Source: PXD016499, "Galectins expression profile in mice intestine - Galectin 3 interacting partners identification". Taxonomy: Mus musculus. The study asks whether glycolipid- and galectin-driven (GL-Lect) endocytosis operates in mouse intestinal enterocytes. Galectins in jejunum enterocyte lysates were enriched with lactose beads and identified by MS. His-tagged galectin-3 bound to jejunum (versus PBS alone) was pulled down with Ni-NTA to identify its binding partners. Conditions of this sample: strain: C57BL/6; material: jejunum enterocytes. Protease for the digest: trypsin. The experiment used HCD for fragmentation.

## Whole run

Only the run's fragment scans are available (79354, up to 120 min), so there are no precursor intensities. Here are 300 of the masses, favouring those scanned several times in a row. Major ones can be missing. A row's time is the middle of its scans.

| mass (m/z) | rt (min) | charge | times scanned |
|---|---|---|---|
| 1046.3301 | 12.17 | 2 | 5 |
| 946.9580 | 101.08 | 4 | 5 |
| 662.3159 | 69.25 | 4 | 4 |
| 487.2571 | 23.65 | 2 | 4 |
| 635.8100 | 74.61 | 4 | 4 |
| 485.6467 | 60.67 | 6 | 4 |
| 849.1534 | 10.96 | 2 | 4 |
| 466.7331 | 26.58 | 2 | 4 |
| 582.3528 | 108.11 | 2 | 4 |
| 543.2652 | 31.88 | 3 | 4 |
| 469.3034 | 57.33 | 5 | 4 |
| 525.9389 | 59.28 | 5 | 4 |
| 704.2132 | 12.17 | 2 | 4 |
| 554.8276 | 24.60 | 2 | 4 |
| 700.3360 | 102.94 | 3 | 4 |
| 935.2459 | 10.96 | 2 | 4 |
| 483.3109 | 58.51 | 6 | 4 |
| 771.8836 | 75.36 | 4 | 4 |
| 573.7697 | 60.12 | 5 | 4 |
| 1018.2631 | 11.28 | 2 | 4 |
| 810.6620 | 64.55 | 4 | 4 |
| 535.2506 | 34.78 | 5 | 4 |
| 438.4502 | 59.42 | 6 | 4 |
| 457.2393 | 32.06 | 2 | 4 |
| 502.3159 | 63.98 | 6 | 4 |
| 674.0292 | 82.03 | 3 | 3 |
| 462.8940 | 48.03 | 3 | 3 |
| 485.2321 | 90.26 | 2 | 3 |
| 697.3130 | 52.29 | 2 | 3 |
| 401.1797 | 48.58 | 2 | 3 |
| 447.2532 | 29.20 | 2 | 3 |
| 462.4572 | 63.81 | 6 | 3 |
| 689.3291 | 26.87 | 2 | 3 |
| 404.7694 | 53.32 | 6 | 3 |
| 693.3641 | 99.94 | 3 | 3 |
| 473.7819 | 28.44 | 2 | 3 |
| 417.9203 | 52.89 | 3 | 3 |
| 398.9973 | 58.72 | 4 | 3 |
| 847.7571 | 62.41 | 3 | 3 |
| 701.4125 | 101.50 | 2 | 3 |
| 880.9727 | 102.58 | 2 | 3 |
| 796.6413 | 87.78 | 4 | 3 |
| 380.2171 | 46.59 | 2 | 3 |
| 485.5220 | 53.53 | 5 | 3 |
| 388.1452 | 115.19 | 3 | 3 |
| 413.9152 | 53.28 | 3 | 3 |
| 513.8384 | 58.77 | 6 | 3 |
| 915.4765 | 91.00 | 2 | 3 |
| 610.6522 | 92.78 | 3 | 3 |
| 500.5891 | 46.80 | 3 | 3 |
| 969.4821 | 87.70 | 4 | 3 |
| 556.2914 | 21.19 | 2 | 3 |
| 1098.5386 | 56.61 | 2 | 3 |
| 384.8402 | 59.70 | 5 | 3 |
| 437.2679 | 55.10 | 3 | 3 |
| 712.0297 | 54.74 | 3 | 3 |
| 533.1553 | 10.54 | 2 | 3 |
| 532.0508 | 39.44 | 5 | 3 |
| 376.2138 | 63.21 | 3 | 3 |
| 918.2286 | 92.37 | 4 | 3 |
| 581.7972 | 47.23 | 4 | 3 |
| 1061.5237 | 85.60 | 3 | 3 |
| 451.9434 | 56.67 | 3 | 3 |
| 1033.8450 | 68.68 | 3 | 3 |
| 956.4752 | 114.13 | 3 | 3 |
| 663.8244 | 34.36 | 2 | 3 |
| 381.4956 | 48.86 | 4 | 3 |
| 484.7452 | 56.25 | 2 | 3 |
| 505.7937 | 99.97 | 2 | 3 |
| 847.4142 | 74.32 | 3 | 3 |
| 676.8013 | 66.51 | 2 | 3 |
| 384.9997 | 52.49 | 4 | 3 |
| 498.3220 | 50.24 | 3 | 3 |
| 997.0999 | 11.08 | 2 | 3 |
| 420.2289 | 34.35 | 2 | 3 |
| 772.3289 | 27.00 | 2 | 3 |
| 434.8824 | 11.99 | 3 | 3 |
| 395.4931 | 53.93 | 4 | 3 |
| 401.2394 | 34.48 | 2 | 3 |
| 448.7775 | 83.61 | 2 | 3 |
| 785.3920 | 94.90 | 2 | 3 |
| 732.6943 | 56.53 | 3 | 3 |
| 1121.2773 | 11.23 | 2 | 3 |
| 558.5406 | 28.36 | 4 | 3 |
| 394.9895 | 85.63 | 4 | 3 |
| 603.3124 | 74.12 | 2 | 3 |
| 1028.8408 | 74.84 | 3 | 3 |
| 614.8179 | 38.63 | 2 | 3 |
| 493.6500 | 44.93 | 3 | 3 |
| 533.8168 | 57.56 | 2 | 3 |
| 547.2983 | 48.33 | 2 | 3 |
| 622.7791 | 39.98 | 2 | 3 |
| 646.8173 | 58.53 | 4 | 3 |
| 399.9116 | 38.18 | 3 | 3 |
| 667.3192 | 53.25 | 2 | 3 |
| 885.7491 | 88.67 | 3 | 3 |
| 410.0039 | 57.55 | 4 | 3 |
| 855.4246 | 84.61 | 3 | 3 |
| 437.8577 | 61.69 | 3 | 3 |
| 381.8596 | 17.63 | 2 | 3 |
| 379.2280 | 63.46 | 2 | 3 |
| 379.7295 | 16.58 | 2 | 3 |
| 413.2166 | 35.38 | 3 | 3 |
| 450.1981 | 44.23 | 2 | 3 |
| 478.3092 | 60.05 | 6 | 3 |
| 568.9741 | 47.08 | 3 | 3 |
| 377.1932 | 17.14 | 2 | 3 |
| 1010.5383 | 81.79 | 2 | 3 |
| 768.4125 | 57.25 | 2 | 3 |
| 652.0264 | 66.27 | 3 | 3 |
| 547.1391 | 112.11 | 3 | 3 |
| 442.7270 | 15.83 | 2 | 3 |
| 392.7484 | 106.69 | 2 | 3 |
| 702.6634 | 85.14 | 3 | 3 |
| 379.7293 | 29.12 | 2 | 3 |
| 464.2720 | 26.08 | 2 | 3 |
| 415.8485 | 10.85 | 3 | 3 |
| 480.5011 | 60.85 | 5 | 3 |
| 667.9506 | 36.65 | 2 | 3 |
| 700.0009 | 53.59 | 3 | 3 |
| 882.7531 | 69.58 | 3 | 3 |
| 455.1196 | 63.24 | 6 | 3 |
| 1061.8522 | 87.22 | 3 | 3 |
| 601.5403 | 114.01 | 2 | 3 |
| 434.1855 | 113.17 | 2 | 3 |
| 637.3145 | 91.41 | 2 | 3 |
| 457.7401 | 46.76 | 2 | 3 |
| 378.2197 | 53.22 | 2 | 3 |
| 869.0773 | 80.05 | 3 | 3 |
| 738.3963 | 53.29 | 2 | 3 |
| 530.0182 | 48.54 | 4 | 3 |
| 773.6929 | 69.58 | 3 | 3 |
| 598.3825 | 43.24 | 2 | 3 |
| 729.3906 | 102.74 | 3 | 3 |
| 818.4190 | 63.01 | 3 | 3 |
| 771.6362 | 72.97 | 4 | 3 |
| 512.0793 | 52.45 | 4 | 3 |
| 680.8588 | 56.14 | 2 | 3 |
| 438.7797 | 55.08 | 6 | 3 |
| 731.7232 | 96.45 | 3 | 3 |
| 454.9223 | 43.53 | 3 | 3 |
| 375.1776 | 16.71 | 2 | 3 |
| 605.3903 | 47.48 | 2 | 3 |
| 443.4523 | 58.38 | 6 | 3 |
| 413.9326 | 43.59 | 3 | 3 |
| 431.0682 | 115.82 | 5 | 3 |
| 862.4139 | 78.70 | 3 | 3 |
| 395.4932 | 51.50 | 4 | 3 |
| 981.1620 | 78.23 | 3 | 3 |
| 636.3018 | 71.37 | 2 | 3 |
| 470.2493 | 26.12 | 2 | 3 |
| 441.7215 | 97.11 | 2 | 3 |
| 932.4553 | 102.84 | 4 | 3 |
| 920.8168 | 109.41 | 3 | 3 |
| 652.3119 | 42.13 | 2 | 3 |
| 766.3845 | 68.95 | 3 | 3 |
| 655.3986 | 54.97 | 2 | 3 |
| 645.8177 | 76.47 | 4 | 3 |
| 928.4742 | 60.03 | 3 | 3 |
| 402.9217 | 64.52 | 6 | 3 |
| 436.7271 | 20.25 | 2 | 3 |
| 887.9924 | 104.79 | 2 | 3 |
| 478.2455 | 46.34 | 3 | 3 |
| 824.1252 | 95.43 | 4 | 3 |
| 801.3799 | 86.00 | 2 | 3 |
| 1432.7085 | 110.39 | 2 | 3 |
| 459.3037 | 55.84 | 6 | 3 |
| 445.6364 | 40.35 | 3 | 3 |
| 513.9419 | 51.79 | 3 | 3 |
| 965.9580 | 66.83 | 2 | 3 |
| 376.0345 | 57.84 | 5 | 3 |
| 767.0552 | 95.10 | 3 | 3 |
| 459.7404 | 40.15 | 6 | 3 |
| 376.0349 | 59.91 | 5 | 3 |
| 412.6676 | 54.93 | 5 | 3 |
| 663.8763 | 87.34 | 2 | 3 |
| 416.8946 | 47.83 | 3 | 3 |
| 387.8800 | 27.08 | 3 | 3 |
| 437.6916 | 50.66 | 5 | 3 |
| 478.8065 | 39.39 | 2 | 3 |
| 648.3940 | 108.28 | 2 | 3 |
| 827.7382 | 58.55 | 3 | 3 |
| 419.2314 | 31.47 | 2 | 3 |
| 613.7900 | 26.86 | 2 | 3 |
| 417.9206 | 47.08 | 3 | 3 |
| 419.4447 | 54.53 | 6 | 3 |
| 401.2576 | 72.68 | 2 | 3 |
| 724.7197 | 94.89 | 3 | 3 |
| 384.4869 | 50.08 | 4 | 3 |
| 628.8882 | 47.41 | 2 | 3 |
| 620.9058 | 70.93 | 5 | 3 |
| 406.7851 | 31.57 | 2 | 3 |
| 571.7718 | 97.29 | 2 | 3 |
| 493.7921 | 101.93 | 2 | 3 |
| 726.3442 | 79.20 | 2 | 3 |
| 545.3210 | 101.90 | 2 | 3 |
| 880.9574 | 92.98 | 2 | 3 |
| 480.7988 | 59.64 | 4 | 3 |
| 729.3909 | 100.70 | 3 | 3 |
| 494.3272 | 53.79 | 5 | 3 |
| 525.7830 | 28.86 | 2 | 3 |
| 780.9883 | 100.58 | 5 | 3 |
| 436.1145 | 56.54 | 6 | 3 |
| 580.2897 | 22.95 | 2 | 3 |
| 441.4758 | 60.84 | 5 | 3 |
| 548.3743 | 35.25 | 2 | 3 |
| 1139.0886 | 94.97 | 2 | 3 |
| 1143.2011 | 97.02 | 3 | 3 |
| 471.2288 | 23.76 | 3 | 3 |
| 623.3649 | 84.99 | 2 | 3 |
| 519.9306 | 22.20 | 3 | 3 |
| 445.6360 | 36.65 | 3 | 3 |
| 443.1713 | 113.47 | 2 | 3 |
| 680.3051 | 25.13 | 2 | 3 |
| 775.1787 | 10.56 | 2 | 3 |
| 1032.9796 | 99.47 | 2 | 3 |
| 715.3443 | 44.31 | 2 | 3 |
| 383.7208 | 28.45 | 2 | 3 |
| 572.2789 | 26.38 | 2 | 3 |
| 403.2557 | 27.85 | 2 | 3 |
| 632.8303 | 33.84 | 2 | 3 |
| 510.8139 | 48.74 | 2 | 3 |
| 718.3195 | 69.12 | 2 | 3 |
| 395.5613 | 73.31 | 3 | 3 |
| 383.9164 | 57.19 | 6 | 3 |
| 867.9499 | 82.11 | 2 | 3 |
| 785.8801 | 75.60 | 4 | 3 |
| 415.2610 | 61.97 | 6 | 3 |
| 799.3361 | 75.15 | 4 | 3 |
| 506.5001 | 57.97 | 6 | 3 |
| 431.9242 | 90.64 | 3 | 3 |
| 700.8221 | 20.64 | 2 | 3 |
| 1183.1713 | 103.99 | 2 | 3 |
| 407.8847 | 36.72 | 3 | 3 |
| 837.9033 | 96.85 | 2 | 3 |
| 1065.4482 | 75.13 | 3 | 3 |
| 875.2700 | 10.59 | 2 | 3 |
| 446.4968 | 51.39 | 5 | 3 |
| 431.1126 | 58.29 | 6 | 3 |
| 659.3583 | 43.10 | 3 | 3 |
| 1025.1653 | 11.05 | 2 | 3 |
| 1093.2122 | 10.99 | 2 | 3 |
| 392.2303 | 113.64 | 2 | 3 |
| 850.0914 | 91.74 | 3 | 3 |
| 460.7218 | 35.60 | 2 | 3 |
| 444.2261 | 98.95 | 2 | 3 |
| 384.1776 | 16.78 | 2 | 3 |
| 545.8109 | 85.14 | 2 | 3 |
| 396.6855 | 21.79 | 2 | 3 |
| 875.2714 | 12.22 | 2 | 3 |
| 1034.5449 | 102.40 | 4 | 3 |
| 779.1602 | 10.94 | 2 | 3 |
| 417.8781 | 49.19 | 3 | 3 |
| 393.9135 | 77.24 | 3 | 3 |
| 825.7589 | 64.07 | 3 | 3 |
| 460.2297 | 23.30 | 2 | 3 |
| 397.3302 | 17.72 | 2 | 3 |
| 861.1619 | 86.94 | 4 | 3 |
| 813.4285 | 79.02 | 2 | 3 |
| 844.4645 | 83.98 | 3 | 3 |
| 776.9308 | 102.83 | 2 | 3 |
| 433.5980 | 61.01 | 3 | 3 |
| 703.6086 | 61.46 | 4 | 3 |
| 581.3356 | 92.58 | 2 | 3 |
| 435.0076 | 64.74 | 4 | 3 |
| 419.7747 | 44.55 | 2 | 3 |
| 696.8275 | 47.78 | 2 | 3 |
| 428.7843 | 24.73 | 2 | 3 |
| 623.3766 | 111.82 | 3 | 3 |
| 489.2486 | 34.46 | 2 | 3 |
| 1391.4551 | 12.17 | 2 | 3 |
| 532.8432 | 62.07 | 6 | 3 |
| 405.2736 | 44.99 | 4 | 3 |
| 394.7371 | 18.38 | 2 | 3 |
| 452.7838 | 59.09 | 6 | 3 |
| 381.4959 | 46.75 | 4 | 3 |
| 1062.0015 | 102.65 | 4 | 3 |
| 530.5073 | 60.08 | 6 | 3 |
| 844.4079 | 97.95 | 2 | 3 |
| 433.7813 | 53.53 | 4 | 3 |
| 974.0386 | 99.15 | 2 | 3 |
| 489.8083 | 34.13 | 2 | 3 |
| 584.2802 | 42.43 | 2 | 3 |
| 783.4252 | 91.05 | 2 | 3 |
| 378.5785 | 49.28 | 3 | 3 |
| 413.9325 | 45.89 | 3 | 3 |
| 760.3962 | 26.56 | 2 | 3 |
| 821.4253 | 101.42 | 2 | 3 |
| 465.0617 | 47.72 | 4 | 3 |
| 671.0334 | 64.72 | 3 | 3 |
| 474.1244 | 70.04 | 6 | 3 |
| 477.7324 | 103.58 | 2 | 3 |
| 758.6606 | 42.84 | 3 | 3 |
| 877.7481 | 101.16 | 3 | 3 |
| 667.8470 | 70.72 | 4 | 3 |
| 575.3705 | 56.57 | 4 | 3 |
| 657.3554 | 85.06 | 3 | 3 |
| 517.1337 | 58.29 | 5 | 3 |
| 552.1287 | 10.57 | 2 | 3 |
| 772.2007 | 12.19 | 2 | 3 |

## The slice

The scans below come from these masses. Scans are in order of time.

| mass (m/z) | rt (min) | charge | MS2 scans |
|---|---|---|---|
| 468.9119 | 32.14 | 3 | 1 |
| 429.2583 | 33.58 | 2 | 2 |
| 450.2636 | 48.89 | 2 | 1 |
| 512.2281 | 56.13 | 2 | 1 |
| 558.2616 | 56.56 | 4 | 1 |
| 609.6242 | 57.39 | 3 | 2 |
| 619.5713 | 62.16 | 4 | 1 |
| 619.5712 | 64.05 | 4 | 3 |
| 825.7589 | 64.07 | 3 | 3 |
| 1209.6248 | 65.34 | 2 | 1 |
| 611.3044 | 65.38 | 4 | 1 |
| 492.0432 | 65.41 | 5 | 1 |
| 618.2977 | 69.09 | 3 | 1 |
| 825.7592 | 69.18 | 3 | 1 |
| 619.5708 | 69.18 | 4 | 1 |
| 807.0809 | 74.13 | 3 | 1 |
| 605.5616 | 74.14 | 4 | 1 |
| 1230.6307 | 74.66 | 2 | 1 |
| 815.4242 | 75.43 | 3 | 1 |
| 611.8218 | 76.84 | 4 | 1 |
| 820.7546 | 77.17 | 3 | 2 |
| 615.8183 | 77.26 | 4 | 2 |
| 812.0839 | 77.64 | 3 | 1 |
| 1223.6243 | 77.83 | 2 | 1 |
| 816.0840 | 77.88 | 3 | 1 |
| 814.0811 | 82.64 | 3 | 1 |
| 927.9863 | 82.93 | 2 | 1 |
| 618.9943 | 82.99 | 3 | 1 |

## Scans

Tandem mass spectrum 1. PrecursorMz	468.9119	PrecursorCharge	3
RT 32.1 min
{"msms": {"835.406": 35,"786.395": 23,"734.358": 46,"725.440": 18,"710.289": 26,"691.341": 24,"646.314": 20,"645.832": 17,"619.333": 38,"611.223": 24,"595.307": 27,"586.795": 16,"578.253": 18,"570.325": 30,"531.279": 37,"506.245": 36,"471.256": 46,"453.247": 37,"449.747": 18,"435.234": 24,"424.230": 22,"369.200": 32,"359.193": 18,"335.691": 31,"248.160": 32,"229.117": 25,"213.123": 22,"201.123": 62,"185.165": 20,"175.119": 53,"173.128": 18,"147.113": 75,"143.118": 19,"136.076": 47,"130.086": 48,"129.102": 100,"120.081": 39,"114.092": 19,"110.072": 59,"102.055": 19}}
Peptide matches:
1) KGPSTVTDLEETK - confident
Matched peaks: y1 (147.113); y2 (248.160); y4 (506.245); y5 (619.333); y6 (734.358); y7 (835.406); b5 (471.256); b6 (570.325); b8 (786.395); y1-H2O (129.102); y1-NH3 (130.086); y3-H2O (359.193); b5-H2O (453.247); Imm-E (102.055)

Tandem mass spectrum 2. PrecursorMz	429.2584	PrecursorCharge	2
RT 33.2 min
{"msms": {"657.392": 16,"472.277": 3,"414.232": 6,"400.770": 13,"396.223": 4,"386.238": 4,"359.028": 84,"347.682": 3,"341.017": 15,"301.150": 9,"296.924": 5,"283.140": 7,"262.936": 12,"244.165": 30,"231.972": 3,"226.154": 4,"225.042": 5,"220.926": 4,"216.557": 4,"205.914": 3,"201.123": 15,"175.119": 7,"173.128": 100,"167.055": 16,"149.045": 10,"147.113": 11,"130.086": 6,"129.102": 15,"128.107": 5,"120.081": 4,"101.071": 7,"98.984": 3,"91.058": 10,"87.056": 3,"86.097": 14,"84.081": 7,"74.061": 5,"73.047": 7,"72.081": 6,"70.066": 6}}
Peptide matches:
1) TVGATALPK - probable
Matched peaks: y1 (147.113); y2 (244.165); y7 (657.392); b2 (201.123); y1-H2O (129.102); y1-NH3 (130.086); y2-H2O (226.154); a1 (74.061); a2 (173.128); internal-GATA (301.150); Imm-P (70.066); Imm-V (72.081); Imm-K-NH3 (84.081); Imm-L/I (86.097)

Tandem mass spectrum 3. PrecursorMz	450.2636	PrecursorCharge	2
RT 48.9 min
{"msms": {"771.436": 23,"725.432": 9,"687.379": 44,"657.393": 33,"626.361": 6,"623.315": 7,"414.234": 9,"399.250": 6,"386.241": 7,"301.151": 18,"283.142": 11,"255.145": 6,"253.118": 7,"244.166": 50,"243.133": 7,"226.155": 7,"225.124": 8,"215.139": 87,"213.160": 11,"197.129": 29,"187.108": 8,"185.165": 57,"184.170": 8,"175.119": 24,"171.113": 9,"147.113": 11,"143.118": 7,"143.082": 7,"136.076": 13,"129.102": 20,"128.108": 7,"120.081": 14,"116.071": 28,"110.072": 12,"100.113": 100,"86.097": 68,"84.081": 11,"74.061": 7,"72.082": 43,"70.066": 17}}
Peptide matches:
1) (ac)-TVGATALPK - possible
Matched peaks: y1 (147.113); y2 (244.166); y7 (657.393); b2 (243.133); y1-H2O (129.102); y2-H2O (226.155); b2-H2O (225.124); a1 (116.071); a2 (215.139); internal-GATA (301.151); Imm-P (70.066); Imm-V (72.082); Imm-T (74.061); Imm-K-NH3 (84.081); Imm-L/I (86.097)

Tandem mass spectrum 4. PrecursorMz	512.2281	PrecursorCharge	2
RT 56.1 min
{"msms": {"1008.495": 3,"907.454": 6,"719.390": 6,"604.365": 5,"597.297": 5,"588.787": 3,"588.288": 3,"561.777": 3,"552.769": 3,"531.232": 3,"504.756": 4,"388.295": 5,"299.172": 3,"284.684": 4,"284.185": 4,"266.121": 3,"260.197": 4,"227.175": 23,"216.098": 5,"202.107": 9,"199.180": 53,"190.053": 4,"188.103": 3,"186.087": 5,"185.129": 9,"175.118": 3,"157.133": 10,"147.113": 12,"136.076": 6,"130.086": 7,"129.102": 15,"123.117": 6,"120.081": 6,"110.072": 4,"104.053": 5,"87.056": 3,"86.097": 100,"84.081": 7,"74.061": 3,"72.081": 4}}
Peptide matches:
1) (ac)-M(ox)DLEAVC(cam)K - probable
Matched peaks: y1 (147.113); y6 (719.390); b1 (190.053); y1-H2O (129.102); y1-NH3 (130.086); y5-H2O (588.288); Imm-V (72.081); Imm-K-NH3 (84.081); Imm-L/I (86.097); Imm-M (104.053)

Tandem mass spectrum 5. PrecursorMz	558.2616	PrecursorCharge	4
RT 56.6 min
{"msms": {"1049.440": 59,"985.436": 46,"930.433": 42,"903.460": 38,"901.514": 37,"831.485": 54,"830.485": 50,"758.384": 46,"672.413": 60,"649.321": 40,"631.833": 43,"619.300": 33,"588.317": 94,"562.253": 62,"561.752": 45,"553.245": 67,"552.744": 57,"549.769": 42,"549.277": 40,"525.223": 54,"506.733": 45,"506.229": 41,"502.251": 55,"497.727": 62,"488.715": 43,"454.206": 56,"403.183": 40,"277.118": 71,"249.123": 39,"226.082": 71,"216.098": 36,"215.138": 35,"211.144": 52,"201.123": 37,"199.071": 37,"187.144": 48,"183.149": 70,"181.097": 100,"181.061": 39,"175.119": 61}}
Peptide matches:
1) ENPLVNYTHLPTAM(ox)M(ox)DHSK - possible
Matched peaks: y9 (1049.440); y9++ (525.223); b16++ (930.433); y9-CH4SO (985.436); b2-H2O (226.082); b6-H2O (649.321); a2 (216.098)

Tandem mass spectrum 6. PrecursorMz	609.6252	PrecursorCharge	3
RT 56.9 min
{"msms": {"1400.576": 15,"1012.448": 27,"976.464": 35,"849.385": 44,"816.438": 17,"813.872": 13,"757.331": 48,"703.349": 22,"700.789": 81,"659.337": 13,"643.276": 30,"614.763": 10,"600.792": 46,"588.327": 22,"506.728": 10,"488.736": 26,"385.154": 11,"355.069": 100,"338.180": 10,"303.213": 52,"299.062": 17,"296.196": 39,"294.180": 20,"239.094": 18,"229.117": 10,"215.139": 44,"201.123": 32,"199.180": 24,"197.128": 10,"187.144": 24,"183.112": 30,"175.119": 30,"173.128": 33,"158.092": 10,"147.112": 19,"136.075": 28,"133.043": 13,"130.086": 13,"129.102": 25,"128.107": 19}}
Peptide matches:
1) VTLLDGSEYGC(cam)DVDKR - confident
Matched peaks: y1 (175.119); y2 (303.213); y7 (849.385); y8 (1012.448); y8++ (506.728); y10++ (614.763); y11++ (643.276); y12 (1400.576); y12++ (700.789); y13++ (757.331); y14++ (813.872); b2 (201.123); y1-NH3 (158.092); b2-H2O (183.112); b3-H2O (296.196); a2 (173.128); internal-TL-CO (187.144); internal-TL-H2O (197.128); internal-TL (215.139); internal-LD (229.117); Imm-C(cam) (133.043); Imm-Y (136.075)

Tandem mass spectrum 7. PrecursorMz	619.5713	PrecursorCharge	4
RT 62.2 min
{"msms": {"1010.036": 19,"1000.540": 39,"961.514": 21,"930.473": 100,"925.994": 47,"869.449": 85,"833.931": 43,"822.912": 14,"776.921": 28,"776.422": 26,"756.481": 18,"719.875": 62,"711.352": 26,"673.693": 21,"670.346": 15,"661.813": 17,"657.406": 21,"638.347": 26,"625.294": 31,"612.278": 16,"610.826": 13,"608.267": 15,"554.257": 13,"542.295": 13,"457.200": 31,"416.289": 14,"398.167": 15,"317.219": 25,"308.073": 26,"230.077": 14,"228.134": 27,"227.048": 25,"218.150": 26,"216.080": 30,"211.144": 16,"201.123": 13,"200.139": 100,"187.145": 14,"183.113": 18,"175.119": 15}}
Peptide matches:
1) NIDNPAIADIYTEHAH(cam)QVVVAK - unlikely
2) NIDNPAIADIYTEH(cam)AHQVVVAK - unlikely
3) NIDNPAIADIYTE(cam)HAHQVVVAK - unlikely
The fragments leave the site open.
Matched peaks for the leading candidate: y2 (218.150); y3 (317.219); y4 (416.289); y11++ (638.347); y12++ (719.875); y13++ (776.422); y14++ (833.931); y15++ (869.449); y16++ (925.994); y17++ (961.514); y18++ (1010.036); y18+++ (673.693); b2 (228.134); b4 (457.200); b5 (554.257); b6 (625.294); y2-NH3 (201.123); b6-NH3 (608.267); a2 (200.139); internal-DN (230.077); internal-DNPA (398.167); y13++ M+1 (776.921)

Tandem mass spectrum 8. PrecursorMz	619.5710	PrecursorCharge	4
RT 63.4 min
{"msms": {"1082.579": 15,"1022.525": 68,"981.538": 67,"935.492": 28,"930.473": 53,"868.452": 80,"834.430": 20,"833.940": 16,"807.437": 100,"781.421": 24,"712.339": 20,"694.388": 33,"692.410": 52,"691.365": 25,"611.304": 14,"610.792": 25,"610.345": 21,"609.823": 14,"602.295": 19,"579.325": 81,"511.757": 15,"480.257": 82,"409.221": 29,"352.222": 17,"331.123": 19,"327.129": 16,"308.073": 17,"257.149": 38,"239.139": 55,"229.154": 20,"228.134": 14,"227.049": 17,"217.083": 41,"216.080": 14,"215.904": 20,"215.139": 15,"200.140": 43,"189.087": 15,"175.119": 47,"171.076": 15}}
Peptide matches:
1) NIDNPAIAD(cam)IYTEHAHQVVVAK - unlikely
2) NID(cam)NPAIADIYTEHAHQVVVAK - unlikely
The fragments leave the site open.
Matched peaks for the leading candidate: y11++ (609.823); y12++ (691.365); y14++ (833.940); b2 (228.134); a2 (200.140)

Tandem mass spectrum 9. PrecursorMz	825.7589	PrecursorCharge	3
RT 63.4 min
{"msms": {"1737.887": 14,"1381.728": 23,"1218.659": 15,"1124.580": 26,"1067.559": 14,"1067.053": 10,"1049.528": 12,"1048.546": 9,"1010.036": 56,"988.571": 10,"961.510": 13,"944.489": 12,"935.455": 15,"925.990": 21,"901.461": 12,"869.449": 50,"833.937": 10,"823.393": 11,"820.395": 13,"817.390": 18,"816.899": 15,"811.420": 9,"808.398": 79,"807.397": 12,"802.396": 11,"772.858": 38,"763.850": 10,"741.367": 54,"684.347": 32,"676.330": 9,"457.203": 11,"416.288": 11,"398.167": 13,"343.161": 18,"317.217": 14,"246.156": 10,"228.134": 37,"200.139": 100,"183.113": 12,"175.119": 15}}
Peptide matches:
1) NIDNPAIAD(cam)IYTEHAHQVVVAK - likely
Matched peaks: y3 (317.217); y4 (416.288); y9 (988.571); y11 (1218.659); y12 (1381.728); y14++ (833.937); y15 (1737.887); y15++ (869.449); y16++ (925.990); y17++ (961.510); y18++ (1010.036); y19++ (1067.053); y20++ (1124.580); b2 (228.134); b3 (343.161); b4 (457.203); a2 (200.139); internal-DNPA (398.167); y19++ M+1 (1067.559)

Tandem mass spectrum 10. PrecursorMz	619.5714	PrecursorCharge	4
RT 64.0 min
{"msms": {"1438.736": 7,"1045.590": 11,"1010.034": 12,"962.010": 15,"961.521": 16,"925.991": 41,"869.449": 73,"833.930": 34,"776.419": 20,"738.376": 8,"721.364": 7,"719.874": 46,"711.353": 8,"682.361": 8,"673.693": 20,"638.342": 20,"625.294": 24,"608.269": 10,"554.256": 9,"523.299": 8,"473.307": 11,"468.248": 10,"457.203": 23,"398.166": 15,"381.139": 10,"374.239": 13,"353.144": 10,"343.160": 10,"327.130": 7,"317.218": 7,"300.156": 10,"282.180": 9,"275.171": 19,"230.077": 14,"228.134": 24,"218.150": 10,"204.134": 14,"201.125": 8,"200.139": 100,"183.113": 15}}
Peptide matches: unidentified

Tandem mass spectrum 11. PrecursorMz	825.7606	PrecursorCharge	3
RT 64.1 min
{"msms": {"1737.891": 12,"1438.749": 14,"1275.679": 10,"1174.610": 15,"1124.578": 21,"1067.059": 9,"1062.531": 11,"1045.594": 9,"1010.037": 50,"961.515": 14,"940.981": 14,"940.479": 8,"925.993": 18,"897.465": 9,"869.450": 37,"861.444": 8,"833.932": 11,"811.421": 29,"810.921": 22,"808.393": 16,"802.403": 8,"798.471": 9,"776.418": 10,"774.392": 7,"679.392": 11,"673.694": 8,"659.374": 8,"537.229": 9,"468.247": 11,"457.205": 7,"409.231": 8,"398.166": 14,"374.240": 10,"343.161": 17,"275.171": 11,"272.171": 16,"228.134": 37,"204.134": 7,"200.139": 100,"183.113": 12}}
Peptide matches: unknown

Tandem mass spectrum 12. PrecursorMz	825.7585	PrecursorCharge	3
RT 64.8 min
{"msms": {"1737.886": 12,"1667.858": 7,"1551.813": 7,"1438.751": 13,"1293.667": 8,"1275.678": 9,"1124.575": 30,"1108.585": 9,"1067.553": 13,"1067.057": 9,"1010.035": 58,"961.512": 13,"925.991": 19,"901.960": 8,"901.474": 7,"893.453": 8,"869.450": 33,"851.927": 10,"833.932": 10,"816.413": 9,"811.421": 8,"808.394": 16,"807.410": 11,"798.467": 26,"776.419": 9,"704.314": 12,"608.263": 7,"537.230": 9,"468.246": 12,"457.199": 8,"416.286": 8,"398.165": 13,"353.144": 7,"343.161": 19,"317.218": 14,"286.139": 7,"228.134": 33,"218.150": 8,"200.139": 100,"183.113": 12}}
Peptide matches:
1) NIDNPAIADIYTEHAH(cam)QVVVAK - unlikely
2) NIDNPAIADIYTEH(cam)AHQVVVAK - unlikely
3) NIDNPAIADIYTE(cam)HAHQVVVAK - unlikely
The fragments leave the site open.
Matched peaks for the leading candidate: y2 (218.150); y3 (317.218); y4 (416.286); y11 (1275.678); y12 (1438.751); y13 (1551.813); y13++ (776.419); y14++ (833.932); y15 (1737.886); y15++ (869.450); y16++ (925.991); y17++ (961.512); y18++ (1010.035); y19++ (1067.057); y20++ (1124.575); b2 (228.134); b3 (343.161); b4 (457.199); b5-NH3 (537.230); b6-NH3 (608.263); a2 (200.139); internal-DNPA (398.165); internal-PAIAD (468.246); y19++ M+1 (1067.553)

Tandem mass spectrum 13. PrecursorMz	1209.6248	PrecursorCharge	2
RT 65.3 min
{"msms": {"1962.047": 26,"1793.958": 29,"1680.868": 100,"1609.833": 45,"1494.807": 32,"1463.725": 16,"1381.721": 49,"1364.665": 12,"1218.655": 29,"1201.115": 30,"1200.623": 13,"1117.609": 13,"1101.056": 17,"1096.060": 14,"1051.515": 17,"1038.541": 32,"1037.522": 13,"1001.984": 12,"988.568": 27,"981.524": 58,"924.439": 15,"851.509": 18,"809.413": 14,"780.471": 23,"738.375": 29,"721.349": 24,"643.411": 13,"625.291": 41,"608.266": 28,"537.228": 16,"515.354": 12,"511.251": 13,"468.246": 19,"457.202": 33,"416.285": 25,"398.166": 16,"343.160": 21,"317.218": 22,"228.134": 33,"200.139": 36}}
Peptide matches:
1) NIDNPAIADIYTEHAHQVVVAK - confident
Matched peaks: y3 (317.218); y4 (416.285); y5 (515.354); y6 (643.411); y7 (780.471); y8 (851.509); y9 (988.568); y10 (1117.609); y11 (1218.655); y12 (1381.721); y13 (1494.807); y14 (1609.833); y15 (1680.868); y16 (1793.958); y18 (1962.047); y18++ (981.524); y19++ (1038.541); y20++ (1096.060); b2 (228.134); b3 (343.160); b4 (457.202); b6 (625.291); b7 (738.375); b8 (809.413); b9 (924.439); b10 (1037.522); b18++ (1001.984); b19++ (1051.515); b20++ (1101.056); b5-NH3 (537.228); b6-NH3 (608.266); b7-NH3 (721.349); a2 (200.139); parent-H2O++ (1200.623); parent-NH3++ (1201.115); internal-DNPA (398.166); internal-PAIAD (468.246)

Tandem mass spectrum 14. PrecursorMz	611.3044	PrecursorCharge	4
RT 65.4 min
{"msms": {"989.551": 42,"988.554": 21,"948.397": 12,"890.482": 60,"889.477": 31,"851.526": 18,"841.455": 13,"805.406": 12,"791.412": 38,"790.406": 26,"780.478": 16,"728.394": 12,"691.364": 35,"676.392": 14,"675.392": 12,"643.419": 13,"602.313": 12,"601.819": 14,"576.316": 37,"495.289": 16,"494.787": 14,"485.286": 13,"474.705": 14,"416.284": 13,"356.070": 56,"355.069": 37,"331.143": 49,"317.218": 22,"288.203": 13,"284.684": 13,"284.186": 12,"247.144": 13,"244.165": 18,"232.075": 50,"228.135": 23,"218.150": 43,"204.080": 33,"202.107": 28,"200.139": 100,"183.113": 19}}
Peptide matches:
1) NIDNPAIADIYTEHAHQVVVAK + an aluminium ion in place of three protons (+23.958 Da) (site open) - possible
Matched peaks: y2 (218.150); y3 (317.218); y4 (416.284); y6 (643.419); y7 (780.478); y9 (988.554); y9++ (494.787); y12++ (691.364); b2 (228.135); b9 (948.397); b8-H2O (791.412); a2 (200.139); y9++ M+1 (495.289)

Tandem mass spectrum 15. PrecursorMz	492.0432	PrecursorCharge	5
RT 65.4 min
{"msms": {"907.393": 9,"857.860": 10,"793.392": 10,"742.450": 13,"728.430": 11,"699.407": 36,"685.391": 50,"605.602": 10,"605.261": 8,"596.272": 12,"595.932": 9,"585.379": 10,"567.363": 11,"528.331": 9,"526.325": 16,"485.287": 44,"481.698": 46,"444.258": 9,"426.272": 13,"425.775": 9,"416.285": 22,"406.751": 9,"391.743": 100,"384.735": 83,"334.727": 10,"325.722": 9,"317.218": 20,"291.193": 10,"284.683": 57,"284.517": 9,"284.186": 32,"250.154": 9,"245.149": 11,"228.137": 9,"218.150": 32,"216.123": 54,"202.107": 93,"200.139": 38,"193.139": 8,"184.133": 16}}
Peptide matches:
1) NIDNPAIADIYTEHAHQVVVAK and a calcium ion in place of two protons (+37.947 Da), position not fixed by the fragments - possible
Matched peaks: y2 (218.150); y3 (317.218); y4 (416.285); b2 (228.137); b16++ (907.393); b16+++ (605.261); a2 (200.139)

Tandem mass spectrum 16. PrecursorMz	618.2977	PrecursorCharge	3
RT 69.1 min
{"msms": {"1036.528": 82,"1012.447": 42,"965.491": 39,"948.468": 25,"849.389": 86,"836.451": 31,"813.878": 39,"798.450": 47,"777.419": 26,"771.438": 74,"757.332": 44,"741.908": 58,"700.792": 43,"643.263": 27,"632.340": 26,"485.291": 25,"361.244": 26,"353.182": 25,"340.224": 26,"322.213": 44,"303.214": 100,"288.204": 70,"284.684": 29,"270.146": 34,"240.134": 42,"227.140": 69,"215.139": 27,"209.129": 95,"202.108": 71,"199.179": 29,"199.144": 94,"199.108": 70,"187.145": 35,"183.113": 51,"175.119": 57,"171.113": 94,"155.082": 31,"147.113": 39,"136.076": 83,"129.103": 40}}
Relative to scan 6, this peptide measures about 26.02 Da heavier. Shared peaks include scan 6's y1, y2, y7, y8, y12++, y13++ and y14++. Moved by the same mass: that scan's b2 to 227.140.
Peptide matches:
1) (+26)-VTLLDGSEYGC(cam)DVDKR - probable
Matched peaks: y1 (175.119); y2 (303.214); y5 (632.340); y7 (849.389); y8 (1012.447); y12++ (700.792); y13++ (757.332); y14++ (813.878); b2 (227.140); b3 (340.224); b2-H2O (209.129); b3-H2O (322.213); a2 (199.144); internal-TL-CO (187.145); internal-TL (215.139); Imm-Y (136.076)

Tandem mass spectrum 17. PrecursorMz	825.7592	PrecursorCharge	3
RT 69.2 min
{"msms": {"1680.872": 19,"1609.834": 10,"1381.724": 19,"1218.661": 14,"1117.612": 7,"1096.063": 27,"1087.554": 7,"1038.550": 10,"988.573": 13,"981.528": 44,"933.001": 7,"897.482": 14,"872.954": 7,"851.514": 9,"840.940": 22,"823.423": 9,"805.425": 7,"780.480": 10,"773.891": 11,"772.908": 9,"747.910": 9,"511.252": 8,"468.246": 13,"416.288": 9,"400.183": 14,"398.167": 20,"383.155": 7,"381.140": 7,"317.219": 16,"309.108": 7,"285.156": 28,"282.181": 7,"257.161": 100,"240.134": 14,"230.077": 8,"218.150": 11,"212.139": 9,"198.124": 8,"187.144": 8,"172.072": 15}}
Compared with scan 13, this peptide measures about 57.02 Da heavier. Shared peaks include scan 13's y10, y11, y12, y14, y15, y18++, y19++ and y20++. Moved by the same mass: that scan's b2 to 285.156, b3 to 400.183.
Peptide matches:
1) (cam)-NIDNPAIADIYTEHAHQVVVAK - probable
Matched peaks: y2 (218.150); y3 (317.219); y4 (416.288); y7 (780.480); y8 (851.514); y9 (988.573); y10 (1117.612); y11 (1218.661); y12 (1381.724); y13++ (747.910); y14 (1609.834); y14++ (805.425); y15 (1680.872); y15++ (840.940); y16++ (897.482); y17++ (933.001); y18++ (981.528); y19++ (1038.550); y20++ (1096.063); b1 (172.072); b2 (285.156); b3 (400.183); y20-NH3++ (1087.554); b3-NH3 (383.155); a2 (257.161); internal-DN (230.077); internal-PAI (282.181); internal-DNPA (398.167); internal-PAIAD (468.246)

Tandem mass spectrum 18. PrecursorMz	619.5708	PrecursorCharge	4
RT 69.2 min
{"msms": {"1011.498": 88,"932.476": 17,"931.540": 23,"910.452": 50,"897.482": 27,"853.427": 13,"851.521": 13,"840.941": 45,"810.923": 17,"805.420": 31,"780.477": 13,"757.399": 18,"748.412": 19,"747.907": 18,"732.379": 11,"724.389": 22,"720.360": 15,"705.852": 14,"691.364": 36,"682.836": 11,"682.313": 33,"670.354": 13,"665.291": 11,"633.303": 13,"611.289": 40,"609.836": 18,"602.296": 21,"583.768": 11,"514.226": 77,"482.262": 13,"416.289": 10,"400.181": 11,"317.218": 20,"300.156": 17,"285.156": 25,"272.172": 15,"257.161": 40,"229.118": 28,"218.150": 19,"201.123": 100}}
Same neutral mass as scan 17, in a different charge state and at about the same time. Recurring here: scan 17's y3, y4, y7, y8, y13++, y14++, y15++ and y16++.
Peptide matches:
1) (cam)-NIDNPAIADIYTEHAHQVVVAK - likely
Matched peaks: y2 (218.150); y3 (317.218); y4 (416.289); y7 (780.477); y8 (851.521); y11++ (609.836); y12++ (691.364); y13++ (747.907); y14++ (805.420); y15++ (840.941); y16++ (897.482); b2 (285.156); b3 (400.181); b4 (514.226); b6 (682.313); b19+++ (720.360); y2-NH3 (201.123); b6-NH3 (665.291); a2 (257.161); internal-ID (229.118); internal-IAD (300.156); y13++ M+1 (748.412)

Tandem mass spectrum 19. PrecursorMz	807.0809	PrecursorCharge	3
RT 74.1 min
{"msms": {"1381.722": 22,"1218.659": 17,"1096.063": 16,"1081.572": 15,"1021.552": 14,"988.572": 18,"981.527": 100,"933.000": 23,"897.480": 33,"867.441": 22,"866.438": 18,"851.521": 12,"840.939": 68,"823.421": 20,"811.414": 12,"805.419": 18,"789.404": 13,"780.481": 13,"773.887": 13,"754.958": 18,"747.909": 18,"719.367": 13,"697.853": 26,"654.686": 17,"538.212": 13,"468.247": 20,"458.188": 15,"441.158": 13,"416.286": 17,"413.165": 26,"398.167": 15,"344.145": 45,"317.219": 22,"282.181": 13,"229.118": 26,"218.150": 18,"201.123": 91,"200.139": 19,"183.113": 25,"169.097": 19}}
Relative to scan 13, the neutral mass is about 0.99 Da heavier. Shared peaks include that scan's y3, y4, y9, y11, y12, y18++ and y20++. Shifted by that mass: scan 13's b2 to 229.118, b3 to 344.145, b4 to 458.188.
Peptide matches:
1) N(deam)IDNPAIADIYTEHAHQVVVAK - probable
Matched peaks: y2 (218.150); y3 (317.219); y4 (416.286); y9 (988.572); y11 (1218.659); y12 (1381.722); y13++ (747.909); y14++ (805.419); y15++ (840.939); y16++ (897.480); y17++ (933.000); y18++ (981.527); y20++ (1096.063); b2 (229.118); b3 (344.145); b4 (458.188); y2-H2O (200.139); b4-NH3 (441.158); b5-NH3 (538.212); a2 (201.123); internal-PA (169.097); internal-PAI (282.181); internal-DNPA (398.167); internal-PAIAD (468.247)

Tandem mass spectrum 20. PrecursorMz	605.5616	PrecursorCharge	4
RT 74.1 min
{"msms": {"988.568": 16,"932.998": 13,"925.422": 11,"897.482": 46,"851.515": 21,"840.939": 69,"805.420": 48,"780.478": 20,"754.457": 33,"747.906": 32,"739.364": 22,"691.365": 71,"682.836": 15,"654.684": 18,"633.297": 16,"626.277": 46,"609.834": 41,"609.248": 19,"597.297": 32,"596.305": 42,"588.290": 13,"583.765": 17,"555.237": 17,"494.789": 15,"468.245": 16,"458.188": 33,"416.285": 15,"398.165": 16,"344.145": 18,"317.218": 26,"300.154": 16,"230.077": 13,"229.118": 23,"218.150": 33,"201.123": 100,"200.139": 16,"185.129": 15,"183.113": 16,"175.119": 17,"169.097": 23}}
The same neutral mass as scan 19, in a different charge state and at about the same time. Shared peaks include scan 19's y3, y4, y9, y13++, y14++, y15++, y16++ and y17++.
Peptide matches:
1) N(deam)IDNPAIADIYTEHAHQVVVAK - probable
Matched peaks: y2 (218.150); y3 (317.218); y4 (416.285); y7 (780.478); y8 (851.515); y9 (988.568); y9++ (494.789); y11++ (609.834); y12++ (691.365); y13++ (747.906); y14++ (805.420); y15++ (840.939); y16++ (897.482); y17++ (932.998); y18+++ (654.684); b2 (229.118); b3 (344.145); b4 (458.188); b5 (555.237); b6 (626.277); b7 (739.364); b9 (925.422); y2-H2O (200.139); b6-NH3 (609.248); a2 (201.123); internal-PA (169.097); internal-AI (185.129); internal-DN (230.077); internal-IAD (300.154); internal-DNPA (398.165); internal-PAIAD (468.245)

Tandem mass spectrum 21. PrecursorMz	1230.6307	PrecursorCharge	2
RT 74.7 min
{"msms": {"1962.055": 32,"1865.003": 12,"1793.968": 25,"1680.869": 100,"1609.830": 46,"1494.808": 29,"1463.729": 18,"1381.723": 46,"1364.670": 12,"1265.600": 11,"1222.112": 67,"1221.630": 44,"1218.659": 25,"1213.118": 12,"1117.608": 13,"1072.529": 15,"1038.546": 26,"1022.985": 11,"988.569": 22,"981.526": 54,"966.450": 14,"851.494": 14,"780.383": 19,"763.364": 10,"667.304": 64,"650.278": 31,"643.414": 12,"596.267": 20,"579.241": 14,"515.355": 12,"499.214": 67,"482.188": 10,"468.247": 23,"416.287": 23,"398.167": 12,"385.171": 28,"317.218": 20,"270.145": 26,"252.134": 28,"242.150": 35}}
Against scan 17, this peptide measures about 15.01 Da lighter. The peaks in common include scan 17's y9, y10, y11, y12, y14, y15, y18++ and y19++. Moved by the same mass: that scan's b2 to 270.145, b3 to 385.171.
Peptide matches:
1) (ac)-NIDNPAIADIYTEHAHQVVVAK - likely
Matched peaks: y3 (317.218); y4 (416.287); y5 (515.355); y6 (643.414); y9 (988.569); y10 (1117.608); y11 (1218.659); y12 (1381.723); y13 (1494.808); y14 (1609.830); y15 (1680.869); y16 (1793.968); y17 (1865.003); y18 (1962.055); y18++ (981.526); y19++ (1038.546); b2 (270.145); b3 (385.171); b4 (499.214); b5 (596.267); b6 (667.304); b7 (780.383); b9 (966.450); b18++ (1022.985); b19++ (1072.529); b2-H2O (252.134); b4-NH3 (482.188); b5-NH3 (579.241); b6-NH3 (650.278); b7-NH3 (763.364); a2 (242.150); parent-H2O++ (1221.630); parent-NH3++ (1222.112); internal-DNPA (398.167); internal-PAIAD (468.247)

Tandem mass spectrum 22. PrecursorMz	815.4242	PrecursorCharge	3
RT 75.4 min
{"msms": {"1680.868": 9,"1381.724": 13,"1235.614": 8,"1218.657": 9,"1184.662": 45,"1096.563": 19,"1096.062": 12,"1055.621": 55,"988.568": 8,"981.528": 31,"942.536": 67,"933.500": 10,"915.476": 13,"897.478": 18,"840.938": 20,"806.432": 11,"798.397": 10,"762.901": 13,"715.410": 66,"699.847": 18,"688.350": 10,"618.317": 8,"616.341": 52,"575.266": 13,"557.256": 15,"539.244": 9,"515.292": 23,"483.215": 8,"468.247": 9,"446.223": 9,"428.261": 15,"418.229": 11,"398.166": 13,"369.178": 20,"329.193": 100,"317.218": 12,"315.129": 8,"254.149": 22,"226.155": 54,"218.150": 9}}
Peptide matches:
1) (+26)-NIDNPAIADIYTEHAHQVVVAK - unlikely
Matched peaks: y2 (218.150); y3 (317.218); y9 (988.568); y11 (1218.657); y12 (1381.724); y15 (1680.868); y15++ (840.938); y16++ (897.478); y18++ (981.528); y20++ (1096.062); b2 (254.149); b3 (369.178); b4 (483.215); a2 (226.155); internal-DNPA (398.166); internal-PAIAD (468.247); y20++ M+1 (1096.563)

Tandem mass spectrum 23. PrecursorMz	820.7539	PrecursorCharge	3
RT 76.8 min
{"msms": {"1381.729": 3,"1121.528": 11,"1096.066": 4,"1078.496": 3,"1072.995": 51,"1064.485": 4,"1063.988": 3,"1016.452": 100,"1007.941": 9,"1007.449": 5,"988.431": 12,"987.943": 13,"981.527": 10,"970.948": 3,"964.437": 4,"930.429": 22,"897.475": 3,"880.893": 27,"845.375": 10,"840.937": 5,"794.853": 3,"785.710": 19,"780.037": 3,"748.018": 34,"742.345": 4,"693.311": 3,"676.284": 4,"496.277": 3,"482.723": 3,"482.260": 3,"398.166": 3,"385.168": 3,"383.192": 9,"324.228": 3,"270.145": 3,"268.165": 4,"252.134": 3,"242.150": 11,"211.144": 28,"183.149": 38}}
Peptide matches:
1) (ac)-NIDNPAIADIYTEHAHQVVVAK - unlikely
Matched peaks: y12 (1381.729); y15++ (840.937); y16++ (897.475); y18++ (981.527); y20++ (1096.066); b2 (270.145); b3 (385.168); b2-H2O (252.134); b17-H2O++ (964.437); a2 (242.150)

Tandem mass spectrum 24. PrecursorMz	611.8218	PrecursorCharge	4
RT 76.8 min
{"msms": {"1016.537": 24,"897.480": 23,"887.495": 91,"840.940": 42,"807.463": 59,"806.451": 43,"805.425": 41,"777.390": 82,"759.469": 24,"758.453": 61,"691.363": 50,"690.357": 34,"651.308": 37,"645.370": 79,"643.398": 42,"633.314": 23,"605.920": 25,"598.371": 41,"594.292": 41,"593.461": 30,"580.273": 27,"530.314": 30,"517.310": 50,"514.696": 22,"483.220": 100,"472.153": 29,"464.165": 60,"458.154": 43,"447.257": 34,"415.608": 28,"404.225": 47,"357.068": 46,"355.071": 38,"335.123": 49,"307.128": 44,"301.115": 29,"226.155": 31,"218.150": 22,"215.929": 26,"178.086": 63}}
Peptide matches:
1) (+26)-NIDNPAIADIYTEHAHQVVVAK - unlikely
Matched peaks: y2 (218.150); y12++ (691.363); y14++ (805.425); y15++ (840.940); y16++ (897.480); b4 (483.220); b5 (580.273); b6 (651.308); a2 (226.155)

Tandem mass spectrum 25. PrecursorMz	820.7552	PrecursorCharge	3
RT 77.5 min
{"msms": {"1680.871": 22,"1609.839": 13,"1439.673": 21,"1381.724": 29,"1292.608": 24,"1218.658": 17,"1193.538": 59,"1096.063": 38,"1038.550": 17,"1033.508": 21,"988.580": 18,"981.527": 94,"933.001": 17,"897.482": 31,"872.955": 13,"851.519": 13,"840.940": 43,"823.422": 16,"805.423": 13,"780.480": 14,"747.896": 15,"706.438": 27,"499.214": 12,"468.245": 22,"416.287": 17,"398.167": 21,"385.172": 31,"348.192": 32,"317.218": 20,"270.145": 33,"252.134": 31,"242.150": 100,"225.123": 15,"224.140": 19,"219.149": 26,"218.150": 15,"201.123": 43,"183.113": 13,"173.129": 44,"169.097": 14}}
Compared with scan 17, the neutral mass is about 15.01 Da lighter. The peaks in common include that scan's y14++, y15, y15++, y16++, y17++, y18++, y19++ and y20++. Moved by the same mass: that scan's b2 to 270.145, b3 to 385.172.
Peptide matches:
1) (ac)-NIDNPAIADIYTEHAHQVVVAK - probable
Matched peaks: y2 (218.150); y3 (317.218); y4 (416.287); y7 (780.480); y8 (851.519); y9 (988.580); y11 (1218.658); y12 (1381.724); y14 (1609.839); y14++ (805.423); y15 (1680.871); y15++ (840.940); y16++ (897.482); y17++ (933.001); y18++ (981.527); y19++ (1038.550); y20++ (1096.063); b2 (270.145); b3 (385.172); b4 (499.214); y2-NH3 (201.123); b2-H2O (252.134); a2 (242.150); internal-PA (169.097); internal-DNPA (398.167); internal-PAIAD (468.245)

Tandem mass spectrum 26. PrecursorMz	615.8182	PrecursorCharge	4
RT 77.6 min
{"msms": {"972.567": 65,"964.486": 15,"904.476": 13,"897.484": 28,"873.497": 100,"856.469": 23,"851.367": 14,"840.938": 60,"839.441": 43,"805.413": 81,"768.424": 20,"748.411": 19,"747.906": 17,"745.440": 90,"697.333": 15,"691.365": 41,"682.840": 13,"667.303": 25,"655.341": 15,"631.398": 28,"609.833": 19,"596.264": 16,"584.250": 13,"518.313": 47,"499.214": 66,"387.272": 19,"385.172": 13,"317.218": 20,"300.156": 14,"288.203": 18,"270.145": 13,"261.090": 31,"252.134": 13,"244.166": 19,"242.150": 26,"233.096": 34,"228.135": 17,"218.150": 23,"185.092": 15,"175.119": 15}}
The same neutral mass as scan 25, in a different charge state and at about the same time. Shared peaks include that scan's b2, b3, b4, y2, y3, y14++, y15++ and y16++.
Peptide matches:
1) (ac)-NIDNPAIADIYTEHAHQVVVAK - probable
Matched peaks: y2 (218.150); y3 (317.218); y11++ (609.833); y12++ (691.365); y13++ (747.906); y14++ (805.413); y15++ (840.938); y16++ (897.484); b2 (270.145); b3 (385.172); b4 (499.214); b5 (596.264); b6 (667.303); b2-H2O (252.134); a2 (242.150); internal-QV (228.135); internal-IAD (300.156); y13++ M+1 (748.411)

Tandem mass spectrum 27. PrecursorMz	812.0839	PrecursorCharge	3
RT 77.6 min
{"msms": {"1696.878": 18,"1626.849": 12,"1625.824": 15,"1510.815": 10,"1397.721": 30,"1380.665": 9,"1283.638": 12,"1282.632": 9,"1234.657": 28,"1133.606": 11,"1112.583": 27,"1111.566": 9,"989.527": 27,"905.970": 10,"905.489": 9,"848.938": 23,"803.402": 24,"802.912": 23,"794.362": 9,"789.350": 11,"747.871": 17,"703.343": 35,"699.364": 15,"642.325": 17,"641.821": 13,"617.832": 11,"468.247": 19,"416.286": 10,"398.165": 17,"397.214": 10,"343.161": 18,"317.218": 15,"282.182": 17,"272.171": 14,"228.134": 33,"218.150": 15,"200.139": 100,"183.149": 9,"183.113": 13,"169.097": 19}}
Peptide matches:
1) NIDNPAIADIYTEHAH(ox)QVVVAK - unlikely
2) NIDNPAIADIYTEH(ox)AHQVVVAK - unlikely
The fragments leave the site open.
Matched peaks for the leading candidate: y2 (218.150); y3 (317.218); y4 (416.286); y10 (1133.606); y11 (1234.657); y11++ (617.832); y12 (1397.721); y12++ (699.364); y13 (1510.815); y14 (1625.824); y15 (1696.878); y15++ (848.938); y16++ (905.489); y18++ (989.527); b2 (228.134); b3 (343.161); b12-H2O (1283.638); a2 (200.139); internal-PA (169.097); internal-PAI (282.182); internal-DNPA (398.165); internal-PAIAD (468.247)

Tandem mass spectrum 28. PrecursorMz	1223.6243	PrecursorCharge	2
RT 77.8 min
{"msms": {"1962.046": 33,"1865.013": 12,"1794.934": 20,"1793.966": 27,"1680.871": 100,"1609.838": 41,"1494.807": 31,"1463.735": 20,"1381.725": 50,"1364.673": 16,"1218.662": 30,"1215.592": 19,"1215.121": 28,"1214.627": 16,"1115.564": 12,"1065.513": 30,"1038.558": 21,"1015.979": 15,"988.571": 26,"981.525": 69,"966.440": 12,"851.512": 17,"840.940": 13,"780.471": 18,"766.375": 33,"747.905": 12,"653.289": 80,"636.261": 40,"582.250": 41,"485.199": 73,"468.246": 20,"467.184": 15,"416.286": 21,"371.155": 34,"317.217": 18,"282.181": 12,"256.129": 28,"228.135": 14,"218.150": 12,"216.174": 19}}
Relative to scan 13, the neutral mass is about 28.00 Da heavier. Shared peaks include scan 13's y12, y13, y14, y15, y16, y18, y18++ and y19++. Shifted by that mass: that scan's b2 to 256.129, b3 to 371.155, b4 to 485.199, b6 to 653.289, b7 to 766.375.
Peptide matches:
1) (fo)-NIDNPAIADIYTEHAHQVVVAK - probable
Matched peaks: y2 (218.150); y3 (317.217); y4 (416.286); y7 (780.471); y8 (851.512); y9 (988.571); y11 (1218.662); y12 (1381.725); y13 (1494.807); y13++ (747.905); y14 (1609.838); y15 (1680.871); y15++ (840.940); y16 (1793.966); y17 (1865.013); y18 (1962.046); y18++ (981.525); y19++ (1038.558); b2 (256.129); b3 (371.155); b4 (485.199); b5 (582.250); b6 (653.289); b7 (766.375); b10 (1065.513); b17++ (966.440); b18++ (1015.979); b4-H2O (467.184); b6-NH3 (636.261); a2 (228.135); parent-H2O++ (1214.627); parent-NH3++ (1215.121); internal-PAI (282.181); internal-PAIAD (468.246)

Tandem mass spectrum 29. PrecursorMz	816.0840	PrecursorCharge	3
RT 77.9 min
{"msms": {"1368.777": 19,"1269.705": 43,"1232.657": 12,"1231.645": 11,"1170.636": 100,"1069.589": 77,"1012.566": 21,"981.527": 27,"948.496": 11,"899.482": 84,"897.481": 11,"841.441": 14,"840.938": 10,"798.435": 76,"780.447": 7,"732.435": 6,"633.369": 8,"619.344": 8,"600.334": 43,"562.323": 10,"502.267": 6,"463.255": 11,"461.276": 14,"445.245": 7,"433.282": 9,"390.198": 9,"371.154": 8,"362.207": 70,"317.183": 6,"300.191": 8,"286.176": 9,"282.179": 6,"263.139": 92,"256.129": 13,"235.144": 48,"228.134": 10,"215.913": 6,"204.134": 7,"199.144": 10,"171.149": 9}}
Peptide matches:
1) (fo)-NIDNPAIADIYTEHAHQVVVAK - unlikely
Matched peaks: y15++ (840.938); y16++ (897.481); y18++ (981.527); b2 (256.129); b3 (371.154); y3-NH3 (300.191); a2 (228.134); y15++ M+1 (841.441)

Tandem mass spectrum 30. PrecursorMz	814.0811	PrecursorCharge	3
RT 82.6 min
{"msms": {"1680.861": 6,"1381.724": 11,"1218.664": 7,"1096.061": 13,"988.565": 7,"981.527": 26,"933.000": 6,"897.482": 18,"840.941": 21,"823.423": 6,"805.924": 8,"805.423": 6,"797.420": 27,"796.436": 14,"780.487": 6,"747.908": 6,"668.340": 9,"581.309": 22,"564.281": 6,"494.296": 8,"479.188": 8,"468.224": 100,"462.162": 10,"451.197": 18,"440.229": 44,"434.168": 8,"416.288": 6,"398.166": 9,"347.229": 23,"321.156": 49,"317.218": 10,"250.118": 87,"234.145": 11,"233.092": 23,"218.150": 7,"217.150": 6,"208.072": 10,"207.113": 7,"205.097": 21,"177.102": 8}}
Peptide matches: none found

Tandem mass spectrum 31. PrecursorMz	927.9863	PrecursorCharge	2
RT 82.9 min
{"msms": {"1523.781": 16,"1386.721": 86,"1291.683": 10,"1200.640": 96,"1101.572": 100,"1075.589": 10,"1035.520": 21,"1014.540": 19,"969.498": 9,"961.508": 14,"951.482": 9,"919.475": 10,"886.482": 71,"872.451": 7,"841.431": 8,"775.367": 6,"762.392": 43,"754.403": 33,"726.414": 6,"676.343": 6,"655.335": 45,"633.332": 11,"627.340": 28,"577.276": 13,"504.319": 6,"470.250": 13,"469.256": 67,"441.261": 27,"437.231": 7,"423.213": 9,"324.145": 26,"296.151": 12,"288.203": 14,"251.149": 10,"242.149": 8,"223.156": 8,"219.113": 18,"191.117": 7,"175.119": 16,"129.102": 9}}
Peptide matches:
1) AFIHWVSQPLVC(cam)EIR - confident
Matched peaks: y1 (175.119); y2 (288.203); y4 (577.276); y5 (676.343); y7 (886.482); y8 (1014.540); y9 (1101.572); y10 (1200.640); y11 (1386.721); y12 (1523.781); y12++ (762.392); b2 (219.113); b4 (469.256); b5 (655.335); b6 (754.403); b7 (841.431); b8 (969.498); b8-H2O (951.482); a2 (191.117); a4 (441.261); a5 (627.340); parent-NH3++ (919.475); internal-IH-CO (223.156); internal-IH (251.149); internal-HW-CO (296.151); internal-HW (324.145); internal-HWV (423.213); internal-IHW (437.231)

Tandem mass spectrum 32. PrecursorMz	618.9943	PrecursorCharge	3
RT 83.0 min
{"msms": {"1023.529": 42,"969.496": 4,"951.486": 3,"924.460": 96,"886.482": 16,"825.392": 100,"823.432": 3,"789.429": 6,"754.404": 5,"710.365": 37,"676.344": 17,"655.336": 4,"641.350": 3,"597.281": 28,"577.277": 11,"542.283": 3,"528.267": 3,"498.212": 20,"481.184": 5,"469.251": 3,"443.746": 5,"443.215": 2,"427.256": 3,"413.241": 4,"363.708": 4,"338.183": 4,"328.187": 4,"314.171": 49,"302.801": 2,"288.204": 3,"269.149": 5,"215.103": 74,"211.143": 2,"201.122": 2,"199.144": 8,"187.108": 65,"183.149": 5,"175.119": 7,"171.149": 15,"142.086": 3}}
Same neutral mass as scan 31, in a different charge state and at about the same time. The peaks in common include that scan's b5, b6, b8, y1, y2, y4, y5 and y7.
Peptide matches:
1) AFIHWVSQPLVC(cam)EIR - probable
Matched peaks: y1 (175.119); y2 (288.204); y4 (577.277); y5 (676.344); y6 (789.429); y7 (886.482); y7++ (443.746); b4 (469.251); b5 (655.336); b6 (754.404); b8 (969.496); y9-H2O++ (542.283); b7-H2O (823.432); b8-H2O (951.486)
Probably mixed in: DVVVDLVC(cam)YR/2 at m/z 619.32, with b2 (215.103); b3 (314.171); y2 (338.183); b4 (413.241); y3 (498.212); b5 (528.267); y4 (597.281); b6 (641.350); y5 (710.365); y6 (825.392); y7 (924.460); y8 (1023.529)

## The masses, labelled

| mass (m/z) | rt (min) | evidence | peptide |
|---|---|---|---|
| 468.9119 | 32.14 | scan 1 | KGPSTVTDLEETK |
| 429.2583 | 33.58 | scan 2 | TVGATALPK |
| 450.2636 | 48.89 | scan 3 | (ac)-TVGATALPK (only a guess) |
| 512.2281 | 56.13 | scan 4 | (ac)-M(ox)DLEAVC(cam)K |
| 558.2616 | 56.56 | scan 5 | ENPLVNYTHLPTAM(ox)M(ox)DHSK (uncertain) |
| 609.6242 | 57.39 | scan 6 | VTLLDGSEYGC(cam)DVDKR |
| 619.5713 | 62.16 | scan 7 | NIDNPAIADIYTEHAH(cam)QVVVAK (only a guess) |
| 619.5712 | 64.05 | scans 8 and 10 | NIDNPAIAD(cam)IYTEHAHQVVVAK (only a guess) |
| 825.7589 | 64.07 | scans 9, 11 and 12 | NIDNPAIAD(cam)IYTEHAHQVVVAK (uncertain) |
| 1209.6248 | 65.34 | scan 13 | NIDNPAIADIYTEHAHQVVVAK |
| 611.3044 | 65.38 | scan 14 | NIDNPAIADIYTEHAHQVVVAK with an aluminium ion in place of three protons (+23.958 Da) (unlocalised) (only a guess) |
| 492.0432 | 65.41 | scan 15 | NIDNPAIADIYTEHAHQVVVAK + a calcium ion in place of two protons (+37.947 Da) (site open) (only a guess) |
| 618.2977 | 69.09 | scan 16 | (+26)-VTLLDGSEYGC(cam)DVDKR |
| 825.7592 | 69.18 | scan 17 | (cam)-NIDNPAIADIYTEHAHQVVVAK |
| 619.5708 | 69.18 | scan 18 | (cam)-NIDNPAIADIYTEHAHQVVVAK (uncertain) |
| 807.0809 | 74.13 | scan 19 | N(deam)IDNPAIADIYTEHAHQVVVAK |
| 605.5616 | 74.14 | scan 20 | N(deam)IDNPAIADIYTEHAHQVVVAK |
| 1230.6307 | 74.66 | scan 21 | (ac)-NIDNPAIADIYTEHAHQVVVAK (uncertain) |
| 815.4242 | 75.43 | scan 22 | (+26)-NIDNPAIADIYTEHAHQVVVAK (only a guess) |
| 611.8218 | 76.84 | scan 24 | (+26)-NIDNPAIADIYTEHAHQVVVAK (only a guess) |
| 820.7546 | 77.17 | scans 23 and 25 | (ac)-NIDNPAIADIYTEHAHQVVVAK |
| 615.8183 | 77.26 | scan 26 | (ac)-NIDNPAIADIYTEHAHQVVVAK |
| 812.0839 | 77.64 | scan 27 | NIDNPAIADIYTEHAH(ox)QVVVAK (only a guess) |
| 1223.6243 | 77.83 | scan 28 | (fo)-NIDNPAIADIYTEHAHQVVVAK |
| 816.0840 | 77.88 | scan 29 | (fo)-NIDNPAIADIYTEHAHQVVVAK (only a guess) |
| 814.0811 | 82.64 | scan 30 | not assigned |
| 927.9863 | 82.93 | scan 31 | AFIHWVSQPLVC(cam)EIR |
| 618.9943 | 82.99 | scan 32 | AFIHWVSQPLVC(cam)EIR |